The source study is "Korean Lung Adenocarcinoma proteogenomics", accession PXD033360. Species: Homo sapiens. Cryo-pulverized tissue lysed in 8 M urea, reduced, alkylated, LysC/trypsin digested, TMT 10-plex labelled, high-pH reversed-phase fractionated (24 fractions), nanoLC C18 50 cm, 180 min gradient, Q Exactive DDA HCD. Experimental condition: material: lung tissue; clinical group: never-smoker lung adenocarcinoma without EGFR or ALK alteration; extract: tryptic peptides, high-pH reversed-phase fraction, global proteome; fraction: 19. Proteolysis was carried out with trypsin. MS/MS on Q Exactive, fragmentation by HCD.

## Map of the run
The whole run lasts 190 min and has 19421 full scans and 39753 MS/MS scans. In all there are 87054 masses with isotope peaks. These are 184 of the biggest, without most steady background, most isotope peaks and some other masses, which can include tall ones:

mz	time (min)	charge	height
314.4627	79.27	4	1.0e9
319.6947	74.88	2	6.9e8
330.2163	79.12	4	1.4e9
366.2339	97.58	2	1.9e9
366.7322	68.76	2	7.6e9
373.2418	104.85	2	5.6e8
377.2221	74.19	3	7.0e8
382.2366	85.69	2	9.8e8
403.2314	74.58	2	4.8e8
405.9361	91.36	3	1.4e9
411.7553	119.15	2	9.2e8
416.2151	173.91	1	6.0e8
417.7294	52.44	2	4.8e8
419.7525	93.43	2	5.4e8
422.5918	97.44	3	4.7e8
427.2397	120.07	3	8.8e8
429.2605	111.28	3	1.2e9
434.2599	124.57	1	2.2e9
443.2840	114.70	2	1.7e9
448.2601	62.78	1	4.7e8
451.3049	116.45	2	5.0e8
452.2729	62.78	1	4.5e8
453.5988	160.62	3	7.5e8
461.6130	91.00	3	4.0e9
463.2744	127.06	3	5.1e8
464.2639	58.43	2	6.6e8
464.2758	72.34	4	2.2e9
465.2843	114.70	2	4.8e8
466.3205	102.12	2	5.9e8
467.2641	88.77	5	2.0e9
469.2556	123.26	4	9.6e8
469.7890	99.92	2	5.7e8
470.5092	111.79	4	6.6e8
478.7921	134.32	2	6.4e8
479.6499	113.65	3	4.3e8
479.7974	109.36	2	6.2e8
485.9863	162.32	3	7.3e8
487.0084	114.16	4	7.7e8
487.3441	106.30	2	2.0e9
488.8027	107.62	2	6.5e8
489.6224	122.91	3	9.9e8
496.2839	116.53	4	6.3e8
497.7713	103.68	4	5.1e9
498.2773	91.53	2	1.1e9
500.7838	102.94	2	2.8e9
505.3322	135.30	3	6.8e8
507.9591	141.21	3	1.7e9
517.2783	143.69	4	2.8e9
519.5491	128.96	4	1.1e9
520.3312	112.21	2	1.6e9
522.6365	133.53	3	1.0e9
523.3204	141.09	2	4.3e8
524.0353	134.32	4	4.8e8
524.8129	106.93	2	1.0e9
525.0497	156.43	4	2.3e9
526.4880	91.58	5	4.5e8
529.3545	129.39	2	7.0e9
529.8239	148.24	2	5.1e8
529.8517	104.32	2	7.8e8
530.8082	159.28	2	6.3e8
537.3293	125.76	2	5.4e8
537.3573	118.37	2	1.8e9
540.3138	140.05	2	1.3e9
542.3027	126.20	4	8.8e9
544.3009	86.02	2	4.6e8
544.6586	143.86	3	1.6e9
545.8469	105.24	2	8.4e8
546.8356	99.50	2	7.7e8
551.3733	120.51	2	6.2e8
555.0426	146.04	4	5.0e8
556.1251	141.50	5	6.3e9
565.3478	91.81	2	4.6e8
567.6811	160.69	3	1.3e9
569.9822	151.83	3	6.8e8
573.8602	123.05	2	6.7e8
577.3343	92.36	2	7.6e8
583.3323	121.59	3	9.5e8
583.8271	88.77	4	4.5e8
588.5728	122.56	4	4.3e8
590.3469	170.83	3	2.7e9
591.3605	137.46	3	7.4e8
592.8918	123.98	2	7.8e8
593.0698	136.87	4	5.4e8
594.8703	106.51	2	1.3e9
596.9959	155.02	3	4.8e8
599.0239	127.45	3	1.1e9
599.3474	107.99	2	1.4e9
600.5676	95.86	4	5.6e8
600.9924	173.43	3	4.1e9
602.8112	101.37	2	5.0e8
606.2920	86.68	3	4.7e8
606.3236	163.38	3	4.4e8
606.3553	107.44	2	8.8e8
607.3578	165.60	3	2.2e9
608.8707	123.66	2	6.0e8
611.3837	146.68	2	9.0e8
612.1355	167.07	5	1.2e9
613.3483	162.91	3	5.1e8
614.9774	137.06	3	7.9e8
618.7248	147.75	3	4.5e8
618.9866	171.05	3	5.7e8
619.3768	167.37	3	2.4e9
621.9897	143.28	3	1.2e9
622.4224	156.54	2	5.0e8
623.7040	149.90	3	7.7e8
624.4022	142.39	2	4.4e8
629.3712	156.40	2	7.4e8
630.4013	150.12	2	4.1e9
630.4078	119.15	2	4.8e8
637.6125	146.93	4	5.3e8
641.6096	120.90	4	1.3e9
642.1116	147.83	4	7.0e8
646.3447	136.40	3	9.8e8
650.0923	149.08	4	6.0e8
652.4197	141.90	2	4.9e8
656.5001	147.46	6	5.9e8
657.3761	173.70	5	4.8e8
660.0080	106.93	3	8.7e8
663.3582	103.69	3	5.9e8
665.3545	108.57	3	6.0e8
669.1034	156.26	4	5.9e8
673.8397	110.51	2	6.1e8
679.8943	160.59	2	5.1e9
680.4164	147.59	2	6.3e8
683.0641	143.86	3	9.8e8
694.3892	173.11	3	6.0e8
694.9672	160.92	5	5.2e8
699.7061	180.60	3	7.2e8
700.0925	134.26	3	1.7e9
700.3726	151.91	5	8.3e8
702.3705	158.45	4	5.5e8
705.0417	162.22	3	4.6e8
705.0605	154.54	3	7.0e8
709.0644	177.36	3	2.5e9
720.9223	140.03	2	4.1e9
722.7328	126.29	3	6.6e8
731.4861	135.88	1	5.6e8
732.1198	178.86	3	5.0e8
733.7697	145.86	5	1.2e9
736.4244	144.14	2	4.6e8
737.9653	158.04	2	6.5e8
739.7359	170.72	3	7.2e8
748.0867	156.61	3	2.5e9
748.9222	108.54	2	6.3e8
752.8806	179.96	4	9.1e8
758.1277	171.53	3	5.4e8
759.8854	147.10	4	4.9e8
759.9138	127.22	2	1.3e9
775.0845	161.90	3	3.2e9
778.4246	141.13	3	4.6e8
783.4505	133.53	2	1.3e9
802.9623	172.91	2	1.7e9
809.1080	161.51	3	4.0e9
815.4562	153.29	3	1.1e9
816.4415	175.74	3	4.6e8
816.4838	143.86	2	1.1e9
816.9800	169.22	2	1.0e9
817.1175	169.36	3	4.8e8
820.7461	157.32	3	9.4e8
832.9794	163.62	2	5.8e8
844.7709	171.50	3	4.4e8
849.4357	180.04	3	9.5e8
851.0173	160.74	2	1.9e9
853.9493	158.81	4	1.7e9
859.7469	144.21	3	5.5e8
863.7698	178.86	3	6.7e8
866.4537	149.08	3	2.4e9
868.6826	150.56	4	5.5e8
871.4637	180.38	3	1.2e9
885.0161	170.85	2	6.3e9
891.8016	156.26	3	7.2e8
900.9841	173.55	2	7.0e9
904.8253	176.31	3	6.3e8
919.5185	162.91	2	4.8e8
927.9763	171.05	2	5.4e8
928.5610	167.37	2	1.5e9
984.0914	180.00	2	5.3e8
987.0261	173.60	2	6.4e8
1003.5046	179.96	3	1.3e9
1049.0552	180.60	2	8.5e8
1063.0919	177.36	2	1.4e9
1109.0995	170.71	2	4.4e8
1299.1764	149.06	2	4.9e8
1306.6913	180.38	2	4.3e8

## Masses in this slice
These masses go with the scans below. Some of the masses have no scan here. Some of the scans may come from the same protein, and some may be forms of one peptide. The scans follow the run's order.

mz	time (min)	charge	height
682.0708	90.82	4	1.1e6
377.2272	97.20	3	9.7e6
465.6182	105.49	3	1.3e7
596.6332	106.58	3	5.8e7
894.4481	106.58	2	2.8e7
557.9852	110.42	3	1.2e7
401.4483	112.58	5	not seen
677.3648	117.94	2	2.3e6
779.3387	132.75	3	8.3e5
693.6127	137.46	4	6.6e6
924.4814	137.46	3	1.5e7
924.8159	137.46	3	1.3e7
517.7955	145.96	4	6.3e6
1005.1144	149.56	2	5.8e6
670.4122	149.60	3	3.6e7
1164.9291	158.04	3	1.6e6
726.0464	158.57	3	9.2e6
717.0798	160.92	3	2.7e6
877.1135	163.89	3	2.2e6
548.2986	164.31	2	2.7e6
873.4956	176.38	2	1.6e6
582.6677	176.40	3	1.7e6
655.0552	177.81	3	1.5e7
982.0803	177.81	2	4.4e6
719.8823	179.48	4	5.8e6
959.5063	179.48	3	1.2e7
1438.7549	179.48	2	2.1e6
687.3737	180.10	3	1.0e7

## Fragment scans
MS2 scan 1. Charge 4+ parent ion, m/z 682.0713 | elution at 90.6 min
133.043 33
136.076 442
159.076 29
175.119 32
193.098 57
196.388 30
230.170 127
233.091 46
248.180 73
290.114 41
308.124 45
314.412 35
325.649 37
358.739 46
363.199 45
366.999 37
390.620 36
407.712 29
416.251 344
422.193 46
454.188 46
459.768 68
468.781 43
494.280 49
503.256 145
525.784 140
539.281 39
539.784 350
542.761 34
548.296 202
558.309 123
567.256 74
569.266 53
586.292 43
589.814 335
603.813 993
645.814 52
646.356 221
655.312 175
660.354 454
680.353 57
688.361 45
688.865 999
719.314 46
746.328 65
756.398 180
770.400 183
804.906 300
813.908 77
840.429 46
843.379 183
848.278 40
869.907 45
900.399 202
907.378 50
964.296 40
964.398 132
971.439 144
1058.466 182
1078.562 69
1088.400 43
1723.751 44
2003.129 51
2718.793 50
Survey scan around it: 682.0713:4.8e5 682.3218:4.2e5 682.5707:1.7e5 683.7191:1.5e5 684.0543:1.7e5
Likeliest peptide: (+229.16)-K(+229.16)EDSC(+57.02)QLGYSAGPC(+57.02)M(+15.99)GM(+15.99)TSR
Confidence: fairly high
Matched peaks: 133.04 = Imm-C(cam) | 136.08 = Imm-Y | 159.08 = int SA | 175.12 = y1+ | 230.17 = whole tag | 290.11 = int GYS-H2O | 308.12 = int GYS | 358.74 = b2++ | 363.20 = y3+ | 416.25 = b3++ | 459.77 = b4++ | 503.26 = y5-CH4SO+ | 539.78 = b5++ | 567.26 = y5+ | 603.81 = b6++ | 660.35 = b7++ | 680.35 = b8-NH3++ | 688.87 = b8++ | 770.40 = b9++ | 804.91 = b10-H2O++ | 813.91 = b10++ | 840.43 = b11-H2O++ | 907.38 = y8-CH4SO+ | 964.40 = y9-CH4SO+ | 1078.56 = b5+

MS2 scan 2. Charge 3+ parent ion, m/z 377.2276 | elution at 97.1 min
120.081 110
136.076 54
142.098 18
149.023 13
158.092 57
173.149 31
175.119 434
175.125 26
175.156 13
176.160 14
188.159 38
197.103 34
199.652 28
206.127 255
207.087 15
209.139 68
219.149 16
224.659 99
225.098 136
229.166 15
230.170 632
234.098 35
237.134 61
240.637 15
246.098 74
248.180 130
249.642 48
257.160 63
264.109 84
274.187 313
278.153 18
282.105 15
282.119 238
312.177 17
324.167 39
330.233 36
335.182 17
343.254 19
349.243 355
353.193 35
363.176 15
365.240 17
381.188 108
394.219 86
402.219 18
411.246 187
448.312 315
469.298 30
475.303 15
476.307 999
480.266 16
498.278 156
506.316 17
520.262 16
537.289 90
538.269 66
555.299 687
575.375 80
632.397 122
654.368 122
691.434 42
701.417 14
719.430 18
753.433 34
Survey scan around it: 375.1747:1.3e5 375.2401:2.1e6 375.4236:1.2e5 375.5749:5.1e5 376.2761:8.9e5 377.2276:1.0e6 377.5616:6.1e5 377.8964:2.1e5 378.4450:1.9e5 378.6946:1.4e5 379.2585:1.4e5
Likeliest peptide: (+229.16)-FVVGSHVR
Confidence: high
Matched peaks: 120.08 = Imm-F | 158.09 = y1-NH3+ | 175.12 = y1+ | 197.10 = int SH-CO | 206.13 = y3++ | 207.09 = int SH-H2O | 209.14 = int HV-CO | 225.10 = int SH | 230.17 = whole tag | 237.13 = int HV | 240.64 = y4-H2O++ | 249.64 = y4++ | 257.16 = y2-NH3+ | 264.11 = int GSH-H2O | 274.19 = y2+ | 278.15 = y5++ | 282.12 = int GSH | 324.17 = int SHV | 349.24 = a1+ | 381.19 = int VGSH | 394.22 = y3-NH3+ | 411.25 = y3+ | 448.31 = a2+ | 476.31 = b2+ | 480.27 = y4-H2O+ | 498.28 = y4+ | 537.29 = y5-H2O+ | 538.27 = y5-NH3+ | 555.30 = y5+ | 575.38 = b3+ | 632.40 = b4+ | 654.37 = y6+ | 691.43 = a5+ | 701.42 = b5-H2O+ | 719.43 = b5+ | 753.43 = y7+

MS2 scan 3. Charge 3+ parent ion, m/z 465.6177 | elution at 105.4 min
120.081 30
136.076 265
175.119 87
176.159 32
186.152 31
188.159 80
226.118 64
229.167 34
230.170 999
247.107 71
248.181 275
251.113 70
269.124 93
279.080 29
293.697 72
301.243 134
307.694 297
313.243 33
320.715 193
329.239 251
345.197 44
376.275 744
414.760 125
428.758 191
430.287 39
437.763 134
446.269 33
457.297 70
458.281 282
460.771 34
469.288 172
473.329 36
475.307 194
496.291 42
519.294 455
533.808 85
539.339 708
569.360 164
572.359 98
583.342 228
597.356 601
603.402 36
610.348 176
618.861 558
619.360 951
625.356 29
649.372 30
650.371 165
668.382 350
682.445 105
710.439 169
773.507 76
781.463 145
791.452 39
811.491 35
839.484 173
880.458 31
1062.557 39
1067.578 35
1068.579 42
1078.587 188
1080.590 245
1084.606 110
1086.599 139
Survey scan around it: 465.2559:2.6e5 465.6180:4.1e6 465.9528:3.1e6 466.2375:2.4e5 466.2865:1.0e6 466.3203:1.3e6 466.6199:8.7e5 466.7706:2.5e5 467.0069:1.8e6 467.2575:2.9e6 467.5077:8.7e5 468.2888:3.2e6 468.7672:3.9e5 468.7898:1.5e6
Likeliest peptide: (+229.16)-VERIEYK(+229.16)
Confidence: high
Matched peaks: 136.08 = Imm-Y | 230.17 = whole tag | 301.24 = a1+ | 307.69 = b3++ | 329.24 = b1+ | 376.28 = y1+ | 428.76 = b5++ | 430.29 = a2+ | 458.28 = b2+ | 460.77 = y5-NH3++ | 469.29 = y5++ | 533.81 = y6++ | 539.34 = y2+ | 597.36 = b3-NH3+ | 650.37 = y3-H2O+ | 668.38 = y3+ | 710.44 = b4-NH3+ | 781.46 = y4+ | 839.48 = b5-NH3+

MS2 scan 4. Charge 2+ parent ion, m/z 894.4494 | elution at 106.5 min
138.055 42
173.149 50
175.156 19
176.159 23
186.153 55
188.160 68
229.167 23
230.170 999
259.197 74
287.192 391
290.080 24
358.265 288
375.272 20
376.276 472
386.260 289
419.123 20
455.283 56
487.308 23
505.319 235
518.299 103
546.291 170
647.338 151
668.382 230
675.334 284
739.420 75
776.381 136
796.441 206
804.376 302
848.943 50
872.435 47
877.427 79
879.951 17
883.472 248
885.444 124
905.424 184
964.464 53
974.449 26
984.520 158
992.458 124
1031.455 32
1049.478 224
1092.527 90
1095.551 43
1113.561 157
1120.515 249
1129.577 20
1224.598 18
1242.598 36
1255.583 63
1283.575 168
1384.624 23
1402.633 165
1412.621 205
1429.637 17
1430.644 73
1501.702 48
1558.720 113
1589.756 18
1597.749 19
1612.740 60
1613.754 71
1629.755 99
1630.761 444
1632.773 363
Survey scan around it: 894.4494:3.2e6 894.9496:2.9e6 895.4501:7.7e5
Likeliest peptide: (+229.16)-GVC(+57.02)EETSGAYEK(+229.16)
Confidence: high
Matched peaks: 230.17 = whole tag | 259.20 = a1+ | 287.19 = b1+ | 290.08 = int C(+57.02)E | 358.27 = a2+ | 376.28 = y1+ | 386.26 = b2+ | 419.12 = int C(+57.02)EE | 487.31 = y2-H2O+ | 505.32 = y2+ | 518.30 = a3+ | 546.29 = b3+ | 647.34 = a4+ | 668.38 = y3+ | 675.33 = b4+ | 739.42 = y4+ | 776.38 = a5+ | 796.44 = y5+ | 804.38 = b5+ | 877.43 = a6+ | 883.47 = y6+ | 885.44 = parent-H2O++ | 905.42 = b6+ | 964.46 = a7+ | 974.45 = b7-H2O+ | 984.52 = y7+ | 992.46 = b7+ | 1049.48 = b8+ | 1092.53 = a9+ | 1095.55 = y8-H2O+ | 1113.56 = y8+ | 1120.52 = b9+ | 1224.60 = y9-H2O+ | 1242.60 = y9+ | 1255.58 = a10+ | 1283.58 = b10+ | 1384.62 = y10-H2O+ | 1402.63 = y10+ | 1412.62 = b11+ | 1501.70 = y11+

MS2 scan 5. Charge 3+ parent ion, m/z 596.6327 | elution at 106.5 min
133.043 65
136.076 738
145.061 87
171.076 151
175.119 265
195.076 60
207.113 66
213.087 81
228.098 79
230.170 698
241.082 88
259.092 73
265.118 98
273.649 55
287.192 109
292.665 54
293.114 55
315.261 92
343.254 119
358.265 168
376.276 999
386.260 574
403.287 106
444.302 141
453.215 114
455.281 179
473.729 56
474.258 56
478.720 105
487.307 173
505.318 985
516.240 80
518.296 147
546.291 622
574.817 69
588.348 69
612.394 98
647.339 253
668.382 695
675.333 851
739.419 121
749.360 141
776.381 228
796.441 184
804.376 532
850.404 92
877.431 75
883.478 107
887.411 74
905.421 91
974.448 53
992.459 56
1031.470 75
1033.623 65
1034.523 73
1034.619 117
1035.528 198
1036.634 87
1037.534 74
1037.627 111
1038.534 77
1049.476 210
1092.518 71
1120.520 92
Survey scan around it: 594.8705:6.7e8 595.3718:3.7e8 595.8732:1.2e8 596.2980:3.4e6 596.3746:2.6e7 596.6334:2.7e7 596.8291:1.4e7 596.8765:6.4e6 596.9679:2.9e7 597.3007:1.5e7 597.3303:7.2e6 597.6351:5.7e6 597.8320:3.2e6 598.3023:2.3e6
The same neutral mass as scan 4, at another charge and at about the same time. The peaks in common include scan 4's b8+, b9+, y1+, y2+, y3+, y4+, y5+ and y6+.
Likeliest peptide: (+229.16)-GVC(+57.02)EETSGAYEK(+229.16)
Confidence: high
Matched peaks: 133.04 = Imm-C(cam) | 136.08 = Imm-Y | 145.06 = int SG | 230.17 = whole tag | 241.08 = int EE-H2O | 259.09 = int EE | 265.12 = int YE-CO | 287.19 = b1+ | 293.11 = int YE | 358.27 = a2+ | 376.28 = y1+ | 386.26 = b2+ | 487.31 = y2-H2O+ | 505.32 = y2+ | 518.30 = a3+ | 546.29 = b3+ | 647.34 = a4+ | 668.38 = y3+ | 675.33 = b4+ | 739.42 = y4+ | 776.38 = a5+ | 796.44 = y5+ | 804.38 = b5+ | 877.43 = a6+ | 883.48 = y6+ | 887.41 = b6-H2O+ | 905.42 = b6+ | 974.45 = b7-H2O+ | 992.46 = b7+ | 1031.47 = b8-H2O+ | 1049.48 = b8+ | 1092.52 = a9+ | 1120.52 = b9+

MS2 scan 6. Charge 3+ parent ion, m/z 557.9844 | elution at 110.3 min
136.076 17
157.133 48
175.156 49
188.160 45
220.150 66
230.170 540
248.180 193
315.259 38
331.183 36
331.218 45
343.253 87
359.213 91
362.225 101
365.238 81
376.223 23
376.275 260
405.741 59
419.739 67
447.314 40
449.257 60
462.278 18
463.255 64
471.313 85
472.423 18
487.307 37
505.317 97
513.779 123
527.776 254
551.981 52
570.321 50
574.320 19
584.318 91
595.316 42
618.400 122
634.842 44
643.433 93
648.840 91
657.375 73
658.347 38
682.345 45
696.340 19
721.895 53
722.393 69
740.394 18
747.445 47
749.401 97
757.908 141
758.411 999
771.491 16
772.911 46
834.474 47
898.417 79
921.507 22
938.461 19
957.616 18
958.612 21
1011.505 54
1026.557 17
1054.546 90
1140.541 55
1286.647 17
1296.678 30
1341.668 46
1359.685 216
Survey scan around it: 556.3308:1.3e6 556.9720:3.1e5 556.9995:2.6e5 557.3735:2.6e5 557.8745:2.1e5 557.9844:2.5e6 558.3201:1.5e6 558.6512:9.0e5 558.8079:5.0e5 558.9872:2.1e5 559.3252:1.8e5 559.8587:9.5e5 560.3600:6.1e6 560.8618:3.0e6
Likeliest peptide: no confident match

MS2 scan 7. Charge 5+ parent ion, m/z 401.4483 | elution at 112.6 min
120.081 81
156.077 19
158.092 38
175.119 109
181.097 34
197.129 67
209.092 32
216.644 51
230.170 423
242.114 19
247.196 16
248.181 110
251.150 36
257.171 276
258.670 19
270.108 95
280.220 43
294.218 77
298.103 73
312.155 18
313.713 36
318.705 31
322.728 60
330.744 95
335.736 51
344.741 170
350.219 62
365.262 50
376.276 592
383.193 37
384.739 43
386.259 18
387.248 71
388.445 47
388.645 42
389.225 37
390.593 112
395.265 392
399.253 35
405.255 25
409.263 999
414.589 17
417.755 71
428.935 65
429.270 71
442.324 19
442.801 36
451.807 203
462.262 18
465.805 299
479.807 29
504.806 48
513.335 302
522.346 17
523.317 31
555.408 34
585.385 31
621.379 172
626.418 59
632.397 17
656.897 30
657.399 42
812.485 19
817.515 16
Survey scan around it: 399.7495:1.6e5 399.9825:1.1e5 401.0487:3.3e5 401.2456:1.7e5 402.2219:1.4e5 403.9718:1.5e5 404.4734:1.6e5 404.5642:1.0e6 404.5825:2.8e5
Likeliest peptide: (+229.16)-K(+229.16)TELIM(+15.99)DAIHK(+229.16) with an M+1 precursor
Confidence: fairly high
Matched peaks: 230.17 = whole tag | 251.15 = int IH | 257.17 = y2++ | 294.22 = b1++ | 313.71 = y3++ | 335.74 = b2-H2O++ | 344.74 = b2++ | 376.28 = y1+ | 388.45 = parent-CH4SO^5 | 388.65 = parent-CH4SO^5 isotope | 409.26 = b3++ | 465.81 = b4++ | 513.34 = y2+ | 522.35 = b5++ | 626.42 = y3+ | 812.49 = y5+ | 817.52 = b3+

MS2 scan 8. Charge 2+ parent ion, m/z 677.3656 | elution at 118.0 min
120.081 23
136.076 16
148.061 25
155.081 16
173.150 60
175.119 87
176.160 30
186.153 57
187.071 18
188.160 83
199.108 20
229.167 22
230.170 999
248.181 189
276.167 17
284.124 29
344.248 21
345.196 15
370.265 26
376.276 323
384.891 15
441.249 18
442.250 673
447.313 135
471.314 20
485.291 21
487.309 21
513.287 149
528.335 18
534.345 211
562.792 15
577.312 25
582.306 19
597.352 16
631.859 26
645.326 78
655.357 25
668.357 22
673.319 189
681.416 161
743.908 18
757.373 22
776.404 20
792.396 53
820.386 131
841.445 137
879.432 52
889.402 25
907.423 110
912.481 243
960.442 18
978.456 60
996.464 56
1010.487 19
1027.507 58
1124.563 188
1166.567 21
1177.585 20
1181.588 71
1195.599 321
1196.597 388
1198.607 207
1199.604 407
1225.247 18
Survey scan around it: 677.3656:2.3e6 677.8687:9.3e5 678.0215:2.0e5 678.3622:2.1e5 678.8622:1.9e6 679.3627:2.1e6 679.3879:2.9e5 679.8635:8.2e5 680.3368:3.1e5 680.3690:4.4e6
Likeliest peptide: (+229.16)-PDAC(+57.02)FSAK(+229.16)
Confidence: high
Matched peaks: 120.08 = Imm-F | 187.07 = int DA | 230.17 = whole tag | 376.28 = y1+ | 442.25 = b2+ | 447.31 = y2+ | 485.29 = a3+ | 513.29 = b3+ | 534.35 = y3+ | 645.33 = a4+ | 668.36 = parent-H2O++ | 673.32 = b4+ | 681.42 = y4+ | 792.40 = a5+ | 820.39 = b5+ | 841.45 = y5+ | 889.40 = b6-H2O+ | 907.42 = b6+ | 912.48 = y6+ | 960.44 = b7-H2O+ | 978.46 = b7+ | 1010.49 = y7-NH3+ | 1027.51 = y7+

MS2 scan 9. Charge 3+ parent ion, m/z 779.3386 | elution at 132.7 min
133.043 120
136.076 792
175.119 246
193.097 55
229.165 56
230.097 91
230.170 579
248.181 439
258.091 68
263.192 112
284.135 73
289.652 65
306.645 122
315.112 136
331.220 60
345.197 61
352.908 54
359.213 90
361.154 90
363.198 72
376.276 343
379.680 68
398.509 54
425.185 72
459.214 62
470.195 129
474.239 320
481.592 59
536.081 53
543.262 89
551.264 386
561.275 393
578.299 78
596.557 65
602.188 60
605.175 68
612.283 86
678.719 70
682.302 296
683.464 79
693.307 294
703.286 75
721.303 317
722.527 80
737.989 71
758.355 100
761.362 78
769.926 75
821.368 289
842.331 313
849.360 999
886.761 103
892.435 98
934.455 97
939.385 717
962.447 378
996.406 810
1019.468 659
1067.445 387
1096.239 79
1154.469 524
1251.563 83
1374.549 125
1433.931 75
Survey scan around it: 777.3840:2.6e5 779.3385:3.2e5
Likeliest peptide: (+229.16)-EDSC(+57.02)QLGYSAGPC(+57.02)MGMTSR
Confidence: high
Matched peaks: 133.04 = Imm-C(cam) | 136.08 = Imm-Y | 175.12 = y1+ | 230.10 = int PC(+57.02)-CO | 230.17 = whole tag | 258.09 = int PC(+57.02) | 315.11 = int GPC(+57.02) | 331.22 = a1+ | 359.21 = b1+ | 363.20 = y3+ | 470.20 = y8++ | 474.24 = b2+ | 543.26 = b3-H2O+ | 551.26 = y5+ | 561.28 = b3+ | 682.30 = y6+ | 693.31 = a4+ | 703.29 = b4-H2O+ | 721.30 = b4+ | 821.37 = a5+ | 842.33 = y7+ | 849.36 = b5+ | 934.46 = a6+ | 939.39 = y8+ | 962.45 = b6+ | 996.41 = y9+ | 1019.47 = b7+ | 1067.45 = y10+ | 1154.47 = y11+ | 1374.55 = y13+

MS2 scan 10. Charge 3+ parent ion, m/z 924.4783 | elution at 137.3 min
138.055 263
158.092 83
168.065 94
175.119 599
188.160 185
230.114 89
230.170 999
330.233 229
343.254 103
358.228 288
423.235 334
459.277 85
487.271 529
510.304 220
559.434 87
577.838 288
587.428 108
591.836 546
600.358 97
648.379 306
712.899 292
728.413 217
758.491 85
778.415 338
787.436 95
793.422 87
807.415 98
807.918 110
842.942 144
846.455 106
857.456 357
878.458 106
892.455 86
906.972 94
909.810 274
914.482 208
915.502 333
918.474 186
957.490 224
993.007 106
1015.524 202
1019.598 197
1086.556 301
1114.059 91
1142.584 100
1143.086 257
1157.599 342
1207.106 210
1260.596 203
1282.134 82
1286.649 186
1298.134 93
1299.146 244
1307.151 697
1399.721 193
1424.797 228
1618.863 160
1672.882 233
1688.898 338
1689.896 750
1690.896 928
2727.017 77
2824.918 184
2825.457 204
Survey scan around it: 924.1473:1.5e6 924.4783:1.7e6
Likeliest peptide: (+229.16)-QELQETQERLEAATQQNQQLR with an M+1 precursor
Confidence: high
Matched peaks: 158.09 = y1-NH3+ | 175.12 = y1+ | 230.17 = whole tag | 330.23 = a1+ | 358.23 = b1+ | 459.28 = a2+ | 487.27 = b2+ | 600.36 = b3+ | 728.41 = b4+ | 778.42 = y13++ | 807.42 = b11++ | 807.92 = b11++ isotope | 842.94 = b12++ | 857.46 = b5+ | 878.46 = b13++ | 906.97 = y15++ | 914.48 = y7+ | 918.47 = parent-NH3+++ | 957.49 = y16++ | 993.01 = b15++ | 1015.52 = y8+ | 1086.56 = b7+ | 1114.06 = b17++ | 1142.58 = y19++ | 1143.09 = y19++ isotope | 1157.60 = y10+ | 1207.11 = y20++ | 1286.65 = y11+ | 1399.72 = y12+

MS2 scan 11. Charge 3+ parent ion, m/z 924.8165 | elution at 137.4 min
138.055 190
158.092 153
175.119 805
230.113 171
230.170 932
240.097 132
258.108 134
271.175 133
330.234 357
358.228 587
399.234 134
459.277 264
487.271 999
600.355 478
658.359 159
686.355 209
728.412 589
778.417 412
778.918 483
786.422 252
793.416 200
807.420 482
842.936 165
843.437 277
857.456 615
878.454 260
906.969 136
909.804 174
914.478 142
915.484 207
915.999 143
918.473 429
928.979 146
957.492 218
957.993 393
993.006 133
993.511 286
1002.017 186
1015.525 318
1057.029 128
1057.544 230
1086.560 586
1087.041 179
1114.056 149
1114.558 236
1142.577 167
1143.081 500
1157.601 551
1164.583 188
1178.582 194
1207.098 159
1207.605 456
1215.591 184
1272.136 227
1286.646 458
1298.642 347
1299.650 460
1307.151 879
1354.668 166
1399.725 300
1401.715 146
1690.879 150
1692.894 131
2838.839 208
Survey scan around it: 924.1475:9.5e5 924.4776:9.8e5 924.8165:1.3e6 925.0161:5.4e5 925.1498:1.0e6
Likeliest peptide: (+229.16)-QELQETQERLEAATQQNQQLR with an M+2 precursor
Confidence: high
Matched peaks: 158.09 = y1-NH3+ | 175.12 = y1+ | 230.11 = int TQ | 230.17 = whole tag | 240.10 = int QE-H2O | 258.11 = int QE | 271.18 = y2-NH3+ | 330.23 = a1+ | 358.23 = b1+ | 399.23 = y3-NH3+ | 459.28 = a2+ | 487.27 = b2+ | 600.36 = b3+ | 658.36 = y5+ | 686.36 = b9++ | 728.41 = b4+ | 778.42 = y13++ | 778.92 = y13++ isotope | 786.42 = y6+ | 807.42 = b11++ | 842.94 = b12++ | 843.44 = b12++ isotope | 857.46 = b5+ | 878.45 = b13++ | 906.97 = y15++ | 914.48 = y7+ | 915.48 = y7+ isotope | 918.47 = parent-NH3+++ | 928.98 = b14++ | 957.49 = y16++ | 957.99 = y16++ isotope | 993.01 = b15++ | 993.51 = b15++ isotope | 1015.53 = y8+ | 1057.03 = b16++ | 1086.56 = b7+ | 1114.06 = b17++ | 1114.56 = b17++ isotope | 1142.58 = y19++ | 1143.08 = y19++ isotope | 1157.60 = y10+ | 1207.10 = y20++ | 1207.61 = y20++ isotope | 1215.59 = b8+ | 1286.65 = y11+ | 1354.67 = b9-NH3+ | 1399.73 = y12+

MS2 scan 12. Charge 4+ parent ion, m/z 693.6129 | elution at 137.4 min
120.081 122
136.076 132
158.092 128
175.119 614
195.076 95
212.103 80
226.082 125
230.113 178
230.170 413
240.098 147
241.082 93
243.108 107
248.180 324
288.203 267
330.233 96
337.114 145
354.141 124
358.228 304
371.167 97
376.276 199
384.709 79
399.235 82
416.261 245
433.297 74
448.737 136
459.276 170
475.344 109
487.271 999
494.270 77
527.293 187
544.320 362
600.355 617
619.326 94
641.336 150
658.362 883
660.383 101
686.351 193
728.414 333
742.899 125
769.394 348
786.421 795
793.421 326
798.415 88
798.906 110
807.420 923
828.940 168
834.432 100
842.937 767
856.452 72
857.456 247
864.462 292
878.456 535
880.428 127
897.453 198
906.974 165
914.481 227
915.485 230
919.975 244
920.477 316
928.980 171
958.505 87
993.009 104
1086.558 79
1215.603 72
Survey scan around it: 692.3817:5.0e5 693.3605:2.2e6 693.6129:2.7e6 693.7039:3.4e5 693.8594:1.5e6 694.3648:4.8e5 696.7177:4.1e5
Likeliest peptide: (+229.16)-QELQETQERLEAATQQNQQLR with an M+1 precursor
Confidence: high
Matched peaks: 158.09 = y1-NH3+ | 175.12 = y1+ | 212.10 = int TQ-H2O | 230.11 = int TQ | 230.17 = whole tag | 243.11 = int QN | 288.20 = y2+ | 330.23 = a1+ | 358.23 = b1+ | 371.17 = int QQN | 399.24 = y3-NH3+ | 416.26 = y3+ | 459.28 = a2+ | 487.27 = b2+ | 527.29 = y4-NH3+ | 544.32 = y4+ | 600.36 = b3+ | 641.34 = y5-NH3+ | 658.36 = y5+ | 686.35 = b9++ | 728.41 = b4+ | 742.90 = b10++ | 769.39 = y6-NH3+ | 786.42 = y6+ | 798.42 = b11-H2O++ | 798.91 = b11-NH3++ | 807.42 = b11++ | 834.43 = b12-NH3++ | 842.94 = b12++ | 857.46 = b5+ | 878.46 = b13++ | 897.45 = y7-NH3+ | 906.97 = y15++ | 914.48 = y7+ | 915.49 = y7+ isotope | 919.98 = b14-H2O++ | 920.48 = b14-H2O++ isotope | 928.98 = b14++ | 958.51 = b6+ | 993.01 = b15++ | 1086.56 = b7+ | 1215.60 = b8+

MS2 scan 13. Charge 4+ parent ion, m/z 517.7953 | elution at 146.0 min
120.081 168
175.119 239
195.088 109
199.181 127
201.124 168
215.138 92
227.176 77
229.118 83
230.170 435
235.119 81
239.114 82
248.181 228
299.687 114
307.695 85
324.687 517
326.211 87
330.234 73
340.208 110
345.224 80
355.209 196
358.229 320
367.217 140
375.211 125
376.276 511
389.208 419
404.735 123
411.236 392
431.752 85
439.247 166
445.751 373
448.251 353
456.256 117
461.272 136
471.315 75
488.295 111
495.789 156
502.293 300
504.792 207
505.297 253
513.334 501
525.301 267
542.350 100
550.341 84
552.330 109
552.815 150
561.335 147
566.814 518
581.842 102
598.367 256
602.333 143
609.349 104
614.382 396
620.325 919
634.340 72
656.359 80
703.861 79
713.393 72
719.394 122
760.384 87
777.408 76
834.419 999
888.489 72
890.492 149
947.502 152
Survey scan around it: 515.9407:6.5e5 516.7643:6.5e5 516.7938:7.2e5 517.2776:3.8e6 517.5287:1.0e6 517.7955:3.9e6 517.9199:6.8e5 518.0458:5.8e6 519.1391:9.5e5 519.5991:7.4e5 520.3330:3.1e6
Likeliest peptide: (+229.16)-QFDVDILISGHTHK(+229.16)
Confidence: high
Matched peaks: 120.08 = Imm-F | 195.09 = int GH | 199.18 = int IL-CO | 201.12 = int IS | 227.18 = int IL | 229.12 = int DI | 230.17 = whole tag | 239.11 = int HT | 307.70 = y3++ | 330.23 = a1+ | 358.23 = b1+ | 367.22 = y4-H2O++ | 376.28 = y1+ | 404.74 = y5++ | 439.25 = y6-H2O++ | 448.25 = y6++ | 495.79 = y7-H2O++ | 504.79 = y7++ | 505.30 = b2+ | 513.33 = y2+ | 552.33 = y8-H2O++ | 561.34 = y8++ | 614.38 = y3+ | 620.33 = b3+ | 719.39 = b4+ | 834.42 = b5+ | 947.50 = b6+

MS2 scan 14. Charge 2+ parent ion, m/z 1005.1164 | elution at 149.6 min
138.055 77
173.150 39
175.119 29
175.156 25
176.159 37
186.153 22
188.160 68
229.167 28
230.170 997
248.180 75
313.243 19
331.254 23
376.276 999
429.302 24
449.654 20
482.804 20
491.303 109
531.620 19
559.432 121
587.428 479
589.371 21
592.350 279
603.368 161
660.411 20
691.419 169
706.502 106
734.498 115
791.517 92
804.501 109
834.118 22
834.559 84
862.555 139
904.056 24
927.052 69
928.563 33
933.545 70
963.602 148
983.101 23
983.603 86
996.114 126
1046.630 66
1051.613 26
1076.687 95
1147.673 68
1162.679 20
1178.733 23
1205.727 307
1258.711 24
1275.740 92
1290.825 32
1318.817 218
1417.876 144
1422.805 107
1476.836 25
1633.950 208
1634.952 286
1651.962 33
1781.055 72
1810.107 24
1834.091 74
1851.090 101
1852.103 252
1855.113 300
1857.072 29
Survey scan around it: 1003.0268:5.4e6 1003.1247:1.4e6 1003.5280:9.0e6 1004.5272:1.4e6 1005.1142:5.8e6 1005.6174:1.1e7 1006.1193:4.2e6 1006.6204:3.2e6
Likeliest peptide: (+229.16)-K(+229.16)FGATLEIVTDK(+229.16)
Confidence: high
Matched peaks: 230.17 = whole tag | 376.28 = y1+ | 491.30 = y2+ | 559.43 = a1+ | 587.43 = b1+ | 592.35 = y3+ | 603.37 = b7++ | 691.42 = y4+ | 706.50 = a2+ | 734.50 = b2+ | 791.52 = b3+ | 804.50 = y5+ | 834.56 = a4+ | 862.56 = b4+ | 933.55 = y6+ | 963.60 = b5+ | 996.11 = parent-H2O++ | 1046.63 = y7+ | 1076.69 = b6+ | 1147.67 = y8+ | 1205.73 = b7+ | 1258.71 = y10-NH3+ | 1275.74 = y10+ | 1290.83 = a8+ | 1318.82 = b8+ | 1417.88 = b9+ | 1422.81 = y11+ | 1633.95 = b11+ | 1634.95 = b11+ isotope

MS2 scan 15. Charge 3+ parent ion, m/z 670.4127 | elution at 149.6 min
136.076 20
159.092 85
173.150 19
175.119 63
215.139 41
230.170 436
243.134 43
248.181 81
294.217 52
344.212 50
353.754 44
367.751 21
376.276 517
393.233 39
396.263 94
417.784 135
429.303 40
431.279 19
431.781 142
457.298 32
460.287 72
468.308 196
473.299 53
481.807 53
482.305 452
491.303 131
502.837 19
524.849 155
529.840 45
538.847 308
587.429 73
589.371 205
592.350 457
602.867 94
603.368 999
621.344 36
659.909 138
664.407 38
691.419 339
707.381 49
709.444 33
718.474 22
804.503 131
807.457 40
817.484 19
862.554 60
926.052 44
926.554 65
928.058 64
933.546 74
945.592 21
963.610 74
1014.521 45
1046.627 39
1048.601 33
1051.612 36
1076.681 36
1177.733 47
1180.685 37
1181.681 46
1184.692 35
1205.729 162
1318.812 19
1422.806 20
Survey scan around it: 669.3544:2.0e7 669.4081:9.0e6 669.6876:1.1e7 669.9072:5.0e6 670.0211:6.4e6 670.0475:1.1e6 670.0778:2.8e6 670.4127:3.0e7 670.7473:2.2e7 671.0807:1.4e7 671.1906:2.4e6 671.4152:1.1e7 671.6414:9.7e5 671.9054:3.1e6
Same neutral mass as scan 14, in a different charge state and at about the same time. The peaks in common include scan 14's y1+, y2+, y3+, y4+, y5+, y6+, y7+ and y11+.
Likeliest peptide: (+229.16)-K(+229.16)FGATLEIVTDK(+229.16)
Confidence: high
Matched peaks: 215.14 = int TL | 230.17 = whole tag | 243.13 = int LE | 294.22 = b1++ | 367.75 = b2++ | 376.28 = y1+ | 396.26 = b3++ | 431.78 = b4++ | 482.31 = b5++ | 491.30 = y2+ | 529.84 = b6-H2O++ | 538.85 = b6++ | 587.43 = b1+ | 592.35 = y3+ | 603.37 = b7++ | 659.91 = b8++ | 664.41 = parent-H2O+++ | 691.42 = y4+ | 709.44 = b9++ | 804.50 = y5+ | 817.48 = b11++ | 862.55 = b4+ | 933.55 = y6+ | 945.59 = b5-H2O+ | 963.61 = b5+ | 1046.63 = y7+ | 1076.68 = b6+ | 1177.73 = a7+ | 1205.73 = b7+ | 1318.81 = b8+ | 1422.81 = y11+

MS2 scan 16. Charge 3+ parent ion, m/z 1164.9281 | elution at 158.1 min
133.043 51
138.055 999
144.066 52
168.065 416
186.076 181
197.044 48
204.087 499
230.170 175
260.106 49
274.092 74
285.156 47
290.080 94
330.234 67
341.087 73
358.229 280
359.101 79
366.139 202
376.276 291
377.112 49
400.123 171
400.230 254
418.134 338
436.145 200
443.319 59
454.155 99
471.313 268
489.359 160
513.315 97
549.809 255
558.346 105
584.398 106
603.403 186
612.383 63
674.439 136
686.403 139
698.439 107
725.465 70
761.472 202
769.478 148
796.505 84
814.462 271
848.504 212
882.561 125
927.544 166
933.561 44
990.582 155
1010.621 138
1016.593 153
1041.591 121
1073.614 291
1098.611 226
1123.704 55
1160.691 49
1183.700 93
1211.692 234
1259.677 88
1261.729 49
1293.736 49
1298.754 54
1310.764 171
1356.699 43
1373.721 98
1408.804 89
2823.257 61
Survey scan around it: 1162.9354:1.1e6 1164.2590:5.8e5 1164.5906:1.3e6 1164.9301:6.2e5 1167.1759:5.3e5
Likeliest peptide: (+229.16)-QLSQQLNGLVC(+57.02)ESATC(+57.02)VNGEGPASSANLK(+229.16) with an M+2 precursor
Confidence: high
Matched peaks: 133.04 = Imm-C(cam) | 230.17 = whole tag | 260.11 = int VC(+57.02) | 285.16 = int LNG | 290.08 = int C(+57.02)E | 330.23 = a1+ | 358.23 = b1+ | 359.10 = int C(+57.02)ES-H2O | 376.28 = y1+ | 377.11 = int C(+57.02)ES | 443.32 = a2+ | 471.31 = b2+ | 489.36 = y2+ | 558.35 = b3+ | 603.40 = y3+ | 674.44 = y4+ | 686.40 = b4+ | 761.47 = y5+ | 814.46 = b5+ | 848.50 = y6+ | 927.54 = b6+ | 1016.59 = y8+ | 1041.59 = b7+ | 1073.61 = y9+ | 1098.61 = b8+ | 1183.70 = a9+ | 1211.69 = b9+ | 1259.68 = y11+ | 1293.74 = b10-NH3+ | 1310.76 = b10+ | 1356.70 = y12-NH3+ | 1373.72 = y12+

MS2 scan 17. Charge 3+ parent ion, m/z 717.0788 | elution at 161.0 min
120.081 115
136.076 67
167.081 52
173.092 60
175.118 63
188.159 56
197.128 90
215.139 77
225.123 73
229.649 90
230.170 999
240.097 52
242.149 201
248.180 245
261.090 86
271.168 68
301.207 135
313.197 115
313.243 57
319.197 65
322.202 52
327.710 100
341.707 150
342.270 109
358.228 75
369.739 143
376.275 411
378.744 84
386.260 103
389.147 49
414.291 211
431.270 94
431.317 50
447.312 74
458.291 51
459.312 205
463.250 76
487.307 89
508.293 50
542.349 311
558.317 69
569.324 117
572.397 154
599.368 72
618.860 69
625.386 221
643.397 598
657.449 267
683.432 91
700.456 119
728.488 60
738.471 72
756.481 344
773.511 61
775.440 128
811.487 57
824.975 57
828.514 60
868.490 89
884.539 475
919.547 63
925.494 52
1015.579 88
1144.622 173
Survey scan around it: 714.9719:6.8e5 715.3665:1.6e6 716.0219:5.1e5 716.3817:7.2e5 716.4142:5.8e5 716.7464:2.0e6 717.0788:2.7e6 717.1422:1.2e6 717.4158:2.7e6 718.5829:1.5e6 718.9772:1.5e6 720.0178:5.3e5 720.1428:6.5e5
Likeliest peptide: (+229.16)-AIQTLQMELQQIM(+15.99)K(+229.16)
Confidence: high
Matched peaks: 230.17 = whole tag | 301.21 = b1+ | 376.28 = y1+ | 389.15 = int QME | 414.29 = b2+ | 459.31 = y2-CH4SO+ | 542.35 = b3+ | 572.40 = y3-CH4SO+ | 625.39 = b4-H2O+ | 643.40 = b4+ | 700.46 = y4-CH4SO+ | 728.49 = a5+ | 738.47 = b5-H2O+ | 756.48 = b5+ | 828.51 = y5-CH4SO+ | 884.54 = b6+ | 1015.58 = b7+ | 1144.62 = b8+

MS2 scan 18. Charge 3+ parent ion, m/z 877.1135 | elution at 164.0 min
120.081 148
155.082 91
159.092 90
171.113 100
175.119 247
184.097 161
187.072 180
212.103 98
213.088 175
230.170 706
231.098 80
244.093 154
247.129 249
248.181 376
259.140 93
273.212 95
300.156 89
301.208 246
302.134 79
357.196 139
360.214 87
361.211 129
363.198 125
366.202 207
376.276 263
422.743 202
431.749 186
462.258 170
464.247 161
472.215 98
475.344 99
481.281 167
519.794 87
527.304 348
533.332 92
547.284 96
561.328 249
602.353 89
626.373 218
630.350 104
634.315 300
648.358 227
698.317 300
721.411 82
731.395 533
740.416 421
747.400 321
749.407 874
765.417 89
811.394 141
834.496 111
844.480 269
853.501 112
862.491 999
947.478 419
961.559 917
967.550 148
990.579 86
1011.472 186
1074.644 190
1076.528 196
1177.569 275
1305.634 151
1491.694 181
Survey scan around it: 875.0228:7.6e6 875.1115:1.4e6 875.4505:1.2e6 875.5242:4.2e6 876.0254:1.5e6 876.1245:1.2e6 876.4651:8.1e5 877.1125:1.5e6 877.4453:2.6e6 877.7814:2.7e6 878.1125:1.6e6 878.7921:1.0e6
Likeliest peptide: (+229.16)-MTVSTLVLGEGATEAEISM(+15.99)TSTR
Confidence: high
Matched peaks: 171.11 = int LG | 175.12 = y1+ | 187.07 = int GE | 213.09 = int TE-H2O | 230.17 = whole tag | 231.10 = int TE | 244.09 = int GEG | 259.14 = y2-NH3+ | 300.16 = int LGE | 302.13 = int ATE | 361.21 = b1+ | 363.20 = y3+ | 462.26 = b2+ | 464.25 = y4+ | 533.33 = a3+ | 547.28 = y5-CH4SO+ | 561.33 = b3+ | 630.35 = b4-H2O+ | 634.32 = y6-CH4SO+ | 648.36 = b4+ | 698.32 = y6+ | 721.41 = a5+ | 731.40 = b5-H2O+ | 747.40 = y7-CH4SO+ | 749.41 = b5+ | 811.39 = y7+ | 834.50 = a6+ | 844.48 = b6-H2O+ | 862.49 = b6+ | 947.48 = y9-CH4SO+ | 961.56 = b7+ | 1011.47 = y9+ | 1074.64 = b8+ | 1076.53 = y10-CH4SO+ | 1177.57 = y11-CH4SO+ | 1305.63 = y13-CH4SO+ | 1491.69 = y15-CH4SO+

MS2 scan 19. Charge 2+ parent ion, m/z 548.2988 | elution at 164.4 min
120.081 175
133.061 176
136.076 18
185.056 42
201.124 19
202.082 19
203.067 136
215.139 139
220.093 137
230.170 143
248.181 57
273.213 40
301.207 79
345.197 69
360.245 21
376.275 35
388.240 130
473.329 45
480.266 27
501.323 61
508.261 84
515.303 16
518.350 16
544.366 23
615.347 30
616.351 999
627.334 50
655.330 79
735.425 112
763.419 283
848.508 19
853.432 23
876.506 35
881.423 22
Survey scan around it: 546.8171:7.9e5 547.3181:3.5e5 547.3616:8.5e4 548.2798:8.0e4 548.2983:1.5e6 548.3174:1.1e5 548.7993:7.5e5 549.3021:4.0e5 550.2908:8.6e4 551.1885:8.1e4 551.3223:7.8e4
Likeliest peptide: (+229.16)-ASIDFLSN
Confidence: high
Matched peaks: 120.08 = Imm-F | 133.06 = y1+ | 201.12 = int SI | 202.08 = y2-H2O+ | 203.07 = y2-NH3+ | 220.09 = y2+ | 230.17 = whole tag | 273.21 = a1+ | 301.21 = b1+ | 360.25 = a2+ | 388.24 = b2+ | 473.33 = a3+ | 501.32 = b3+ | 616.35 = b4+ | 735.43 = a5+ | 763.42 = b5+ | 848.51 = a6+ | 876.51 = b6+

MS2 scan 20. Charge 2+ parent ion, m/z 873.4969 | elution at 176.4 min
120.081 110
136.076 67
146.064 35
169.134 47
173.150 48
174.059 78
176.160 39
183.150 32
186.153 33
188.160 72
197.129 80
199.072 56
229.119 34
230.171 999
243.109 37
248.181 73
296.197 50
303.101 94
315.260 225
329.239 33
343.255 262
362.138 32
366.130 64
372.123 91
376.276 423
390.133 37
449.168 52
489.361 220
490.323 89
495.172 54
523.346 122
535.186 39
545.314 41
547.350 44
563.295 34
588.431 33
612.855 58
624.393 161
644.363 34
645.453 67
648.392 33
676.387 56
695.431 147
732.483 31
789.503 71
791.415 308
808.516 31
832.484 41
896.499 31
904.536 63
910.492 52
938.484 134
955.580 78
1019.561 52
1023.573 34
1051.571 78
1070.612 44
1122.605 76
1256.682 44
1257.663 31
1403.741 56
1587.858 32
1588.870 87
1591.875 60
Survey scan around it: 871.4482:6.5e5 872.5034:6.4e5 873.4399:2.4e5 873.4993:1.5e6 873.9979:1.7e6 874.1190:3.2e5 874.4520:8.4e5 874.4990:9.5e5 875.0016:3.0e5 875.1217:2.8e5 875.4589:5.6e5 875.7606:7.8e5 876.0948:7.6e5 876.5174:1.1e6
Likeliest peptide: (+229.16)-IFGEDFIATFK(+229.16)
Confidence: high
Matched peaks: 120.08 = Imm-F | 230.17 = whole tag | 315.26 = a1+ | 343.26 = b1+ | 376.28 = y1+ | 449.17 = int FGED | 490.32 = b2+ | 523.35 = y2+ | 547.35 = b3+ | 624.39 = y3+ | 648.39 = a4+ | 676.39 = b4+ | 695.43 = y4+ | 791.42 = b5+ | 808.52 = y5+ | 910.49 = a6+ | 938.48 = b6+ | 955.58 = y6+ | 1023.57 = a7+ | 1051.57 = b7+ | 1070.61 = y7+ | 1122.61 = b8+ | 1256.68 = y9+ | 1403.74 = y10+

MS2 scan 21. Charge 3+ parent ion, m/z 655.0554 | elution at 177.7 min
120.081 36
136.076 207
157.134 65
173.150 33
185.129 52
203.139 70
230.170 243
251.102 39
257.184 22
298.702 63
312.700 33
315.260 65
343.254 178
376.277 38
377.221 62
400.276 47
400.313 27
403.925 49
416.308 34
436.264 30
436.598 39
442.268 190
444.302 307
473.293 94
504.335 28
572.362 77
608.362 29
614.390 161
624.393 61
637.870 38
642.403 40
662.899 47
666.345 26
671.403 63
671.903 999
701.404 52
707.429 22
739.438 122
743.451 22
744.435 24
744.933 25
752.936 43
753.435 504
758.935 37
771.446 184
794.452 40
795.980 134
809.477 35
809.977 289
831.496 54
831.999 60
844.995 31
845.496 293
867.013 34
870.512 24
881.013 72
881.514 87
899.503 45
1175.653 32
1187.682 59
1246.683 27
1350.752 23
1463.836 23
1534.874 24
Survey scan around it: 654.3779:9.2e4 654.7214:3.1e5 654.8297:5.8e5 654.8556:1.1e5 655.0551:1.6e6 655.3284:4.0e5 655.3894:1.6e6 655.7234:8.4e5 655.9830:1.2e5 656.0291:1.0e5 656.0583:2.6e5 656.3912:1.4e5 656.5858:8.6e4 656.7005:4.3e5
Likeliest peptide: (+229.16)-LTPTEVK(+229.16)DYLAAIA
Confidence: high
Matched peaks: 136.08 = Imm-Y | 185.13 = y2-H2O+ | 203.14 = y2+ | 230.17 = whole tag | 315.26 = a1+ | 343.25 = b1+ | 416.31 = a2+ | 444.30 = b2+ | 473.29 = int K(+229.16)D | 572.36 = int VK(+229.16)D | 614.39 = b7++ | 624.39 = b4-H2O+ | 642.40 = b4+ | 662.90 = b8-H2O++ | 671.90 = b8++ | 701.40 = int EVK(+229.16)D | 743.45 = a5+ | 744.44 = b9-H2O++ | 744.93 = b9-H2O++ isotope | 753.44 = b9++ | 771.45 = b5+ | 809.98 = b10++ | 845.50 = b11++ | 870.51 = b6+ | 881.01 = b12++ | 881.51 = b12++ isotope | 899.50 = int PTEVK(+229.16)D

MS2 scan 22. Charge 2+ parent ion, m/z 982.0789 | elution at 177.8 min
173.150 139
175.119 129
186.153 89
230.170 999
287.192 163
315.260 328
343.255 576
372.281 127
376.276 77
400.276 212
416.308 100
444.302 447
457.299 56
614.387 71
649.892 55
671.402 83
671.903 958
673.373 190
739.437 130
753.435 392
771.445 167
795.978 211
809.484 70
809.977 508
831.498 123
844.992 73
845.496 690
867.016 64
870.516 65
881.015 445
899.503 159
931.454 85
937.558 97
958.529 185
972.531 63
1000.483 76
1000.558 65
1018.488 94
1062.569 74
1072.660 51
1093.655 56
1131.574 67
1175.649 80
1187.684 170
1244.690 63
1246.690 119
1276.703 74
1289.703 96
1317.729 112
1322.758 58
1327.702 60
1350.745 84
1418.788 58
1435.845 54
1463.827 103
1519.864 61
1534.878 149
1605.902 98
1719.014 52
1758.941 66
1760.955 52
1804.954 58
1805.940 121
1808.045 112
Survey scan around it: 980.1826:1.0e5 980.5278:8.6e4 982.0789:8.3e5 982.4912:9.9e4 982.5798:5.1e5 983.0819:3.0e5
Same neutral mass as scan 21, at another charge and at about the same time. Recurring here: that scan's b5+, b6+, b7++, b8++, b9++, b10++, b11++ and b12++.
Likeliest peptide: (+229.16)-LTPTEVK(+229.16)DYLAAIA
Confidence: high
Matched peaks: 230.17 = whole tag | 315.26 = a1+ | 343.26 = b1+ | 416.31 = a2+ | 444.30 = b2+ | 614.39 = b7++ | 671.90 = b8++ | 753.44 = b9++ | 771.45 = b5+ | 809.98 = b10++ | 845.50 = b11++ | 870.52 = b6+ | 881.02 = b12++ | 899.50 = int PTEVK(+229.16)D | 937.56 = b13++ | 1093.66 = y8+ | 1519.86 = y12+

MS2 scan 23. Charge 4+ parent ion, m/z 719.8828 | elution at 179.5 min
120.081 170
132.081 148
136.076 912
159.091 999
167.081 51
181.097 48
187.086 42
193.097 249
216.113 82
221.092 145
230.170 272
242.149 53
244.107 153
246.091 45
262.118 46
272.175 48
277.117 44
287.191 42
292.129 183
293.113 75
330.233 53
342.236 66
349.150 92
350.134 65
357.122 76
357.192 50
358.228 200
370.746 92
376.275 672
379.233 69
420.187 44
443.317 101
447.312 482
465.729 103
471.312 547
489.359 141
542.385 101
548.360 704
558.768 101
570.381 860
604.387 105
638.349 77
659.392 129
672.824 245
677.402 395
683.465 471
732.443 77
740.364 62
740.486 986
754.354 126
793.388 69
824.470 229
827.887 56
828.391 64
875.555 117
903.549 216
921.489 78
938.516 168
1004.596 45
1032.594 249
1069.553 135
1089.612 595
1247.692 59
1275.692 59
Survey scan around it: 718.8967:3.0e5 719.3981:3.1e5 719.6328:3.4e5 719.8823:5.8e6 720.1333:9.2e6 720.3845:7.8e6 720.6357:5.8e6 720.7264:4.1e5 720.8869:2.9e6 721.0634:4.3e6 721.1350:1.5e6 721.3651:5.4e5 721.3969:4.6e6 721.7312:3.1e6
Likeliest peptide: (+229.16)-GALVLGYEGWLAGYQMNFETAK(+229.16)
Confidence: high
Matched peaks: 120.08 = Imm-F | 136.08 = Imm-Y | 159.09 = Imm-W | 193.10 = int GY-CO | 216.11 = int GW-CO | 221.09 = int GY | 230.17 = whole tag | 242.15 = int LAG | 244.11 = int GW | 246.09 = int MN | 262.12 = int NF | 277.12 = int FE | 287.19 = b1+ | 292.13 = int YQ | 293.11 = int YE | 330.23 = a2+ | 349.15 = int GYQ | 350.13 = int GYE | 357.19 = int GWL | 358.23 = b2+ | 376.28 = y1+ | 420.19 = int AGYQ | 443.32 = a3+ | 447.31 = y2+ | 471.31 = b3+ | 542.39 = a4+ | 548.36 = y3+ | 570.38 = b4+ | 659.39 = y4-H2O+ | 677.40 = y4+ | 683.47 = b5+ | 740.49 = b6+ | 824.47 = y5+ | 875.56 = a7+ | 903.55 = b7+ | 921.49 = y6-NH3+ | 938.52 = y6+ | 1004.60 = a8+ | 1032.59 = b8+ | 1069.55 = y7+ | 1089.61 = b9+ | 1247.69 = a10+ | 1275.69 = b10+

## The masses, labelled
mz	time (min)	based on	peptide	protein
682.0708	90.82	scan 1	(+229.16)-K(+229.16)EDSC(+57.02)QLGYSAGPC(+57.02)M(+15.99)GM(+15.99)TSR	AMBP
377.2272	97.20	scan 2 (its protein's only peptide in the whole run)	(+229.16)-FVVGSHVR	MCM2 (rests on one peptide)
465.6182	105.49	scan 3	(+229.16)-VERIEYK(+229.16)	VPS29
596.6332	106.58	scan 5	(+229.16)-GVC(+57.02)EETSGAYEK(+229.16)	AMBP
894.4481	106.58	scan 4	(+229.16)-GVC(+57.02)EETSGAYEK(+229.16)	AMBP
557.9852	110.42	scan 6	unknown	-
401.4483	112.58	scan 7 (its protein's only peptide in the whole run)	(+229.16)-K(+229.16)TELIM(+15.99)DAIHK(+229.16) with an M+1 precursor	PSTPIP2 (rests on one peptide)
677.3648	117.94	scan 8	(+229.16)-PDAC(+57.02)FSAK(+229.16)	VDAC1
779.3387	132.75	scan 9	(+229.16)-EDSC(+57.02)QLGYSAGPC(+57.02)MGMTSR	AMBP
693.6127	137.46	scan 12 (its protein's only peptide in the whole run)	(+229.16)-QELQETQERLEAATQQNQQLR with an M+1 precursor	GOLGA2 (rests on one peptide)
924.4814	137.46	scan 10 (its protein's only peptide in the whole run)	(+229.16)-QELQETQERLEAATQQNQQLR with an M+1 precursor	GOLGA2 (rests on one peptide)
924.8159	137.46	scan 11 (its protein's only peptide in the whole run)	(+229.16)-QELQETQERLEAATQQNQQLR with an M+2 precursor	GOLGA2 (rests on one peptide)
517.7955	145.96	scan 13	(+229.16)-QFDVDILISGHTHK(+229.16)	VPS29
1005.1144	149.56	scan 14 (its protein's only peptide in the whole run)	(+229.16)-K(+229.16)FGATLEIVTDK(+229.16)	ETF1 (rests on one peptide)
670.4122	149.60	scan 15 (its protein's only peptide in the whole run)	(+229.16)-K(+229.16)FGATLEIVTDK(+229.16)	ETF1 (rests on one peptide)
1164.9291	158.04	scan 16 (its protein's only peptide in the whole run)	(+229.16)-QLSQQLNGLVC(+57.02)ESATC(+57.02)VNGEGPASSANLK(+229.16) with an M+2 precursor	GOLGA2 (rests on one peptide)
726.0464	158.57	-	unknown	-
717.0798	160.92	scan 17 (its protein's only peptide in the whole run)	(+229.16)-AIQTLQMELQQIM(+15.99)K(+229.16)	GFPT2 (rests on one peptide)
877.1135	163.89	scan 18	(+229.16)-MTVSTLVLGEGATEAEISM(+15.99)TSTR	AMBP
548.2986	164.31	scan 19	(+229.16)-ASIDFLSN	HSPA12B
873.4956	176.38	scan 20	(+229.16)-IFGEDFIATFK(+229.16)	HSPA12B
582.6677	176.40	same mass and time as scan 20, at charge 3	(+229.16)-IFGEDFIATFK(+229.16)	HSPA12B
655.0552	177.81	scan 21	(+229.16)-LTPTEVK(+229.16)DYLAAIA	PSMA2
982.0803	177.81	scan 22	(+229.16)-LTPTEVK(+229.16)DYLAAIA	PSMA2
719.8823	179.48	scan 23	(+229.16)-GALVLGYEGWLAGYQMNFETAK(+229.16)	VDAC1
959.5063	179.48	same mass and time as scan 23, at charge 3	(+229.16)-GALVLGYEGWLAGYQMNFETAK(+229.16)	VDAC1
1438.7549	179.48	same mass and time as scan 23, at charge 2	(+229.16)-GALVLGYEGWLAGYQMNFETAK(+229.16)	VDAC1
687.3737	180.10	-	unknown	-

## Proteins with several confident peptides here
- Scans 1, 4, 5, 9 and 18: 4 peptides of Protein AMBP (AMBP, P02760). These scans cover residues 63-85, 89-100 and 227-246 of its 352 residues.
- Scans 3 and 13: 2 peptides of Vacuolar protein sorting-associated protein 29 (VPS29, Q9UBQ0). These scans cover residues 105-118 and 174-180 of its 182 residues.
- Scans 8 and 23: 2 peptides of Non-selective voltage-gated ion channel VDAC1 (VDAC1, P21796). These scans cover residues 140-161 and 229-236 of its 283 residues.
- Scans 10, 11, 12 and 16: 2 peptides of Golgin subfamily A member 2 (GOLGA2, Q08379). These scans cover residues 129-157 and 666-686 of its 1002 residues.
- Scans 19 and 20: 2 peptides of Heat shock 70 kDa protein 12B (HSPA12B, Q96MM6). These scans cover residues 367-377 and 679-686 of its 686 residues.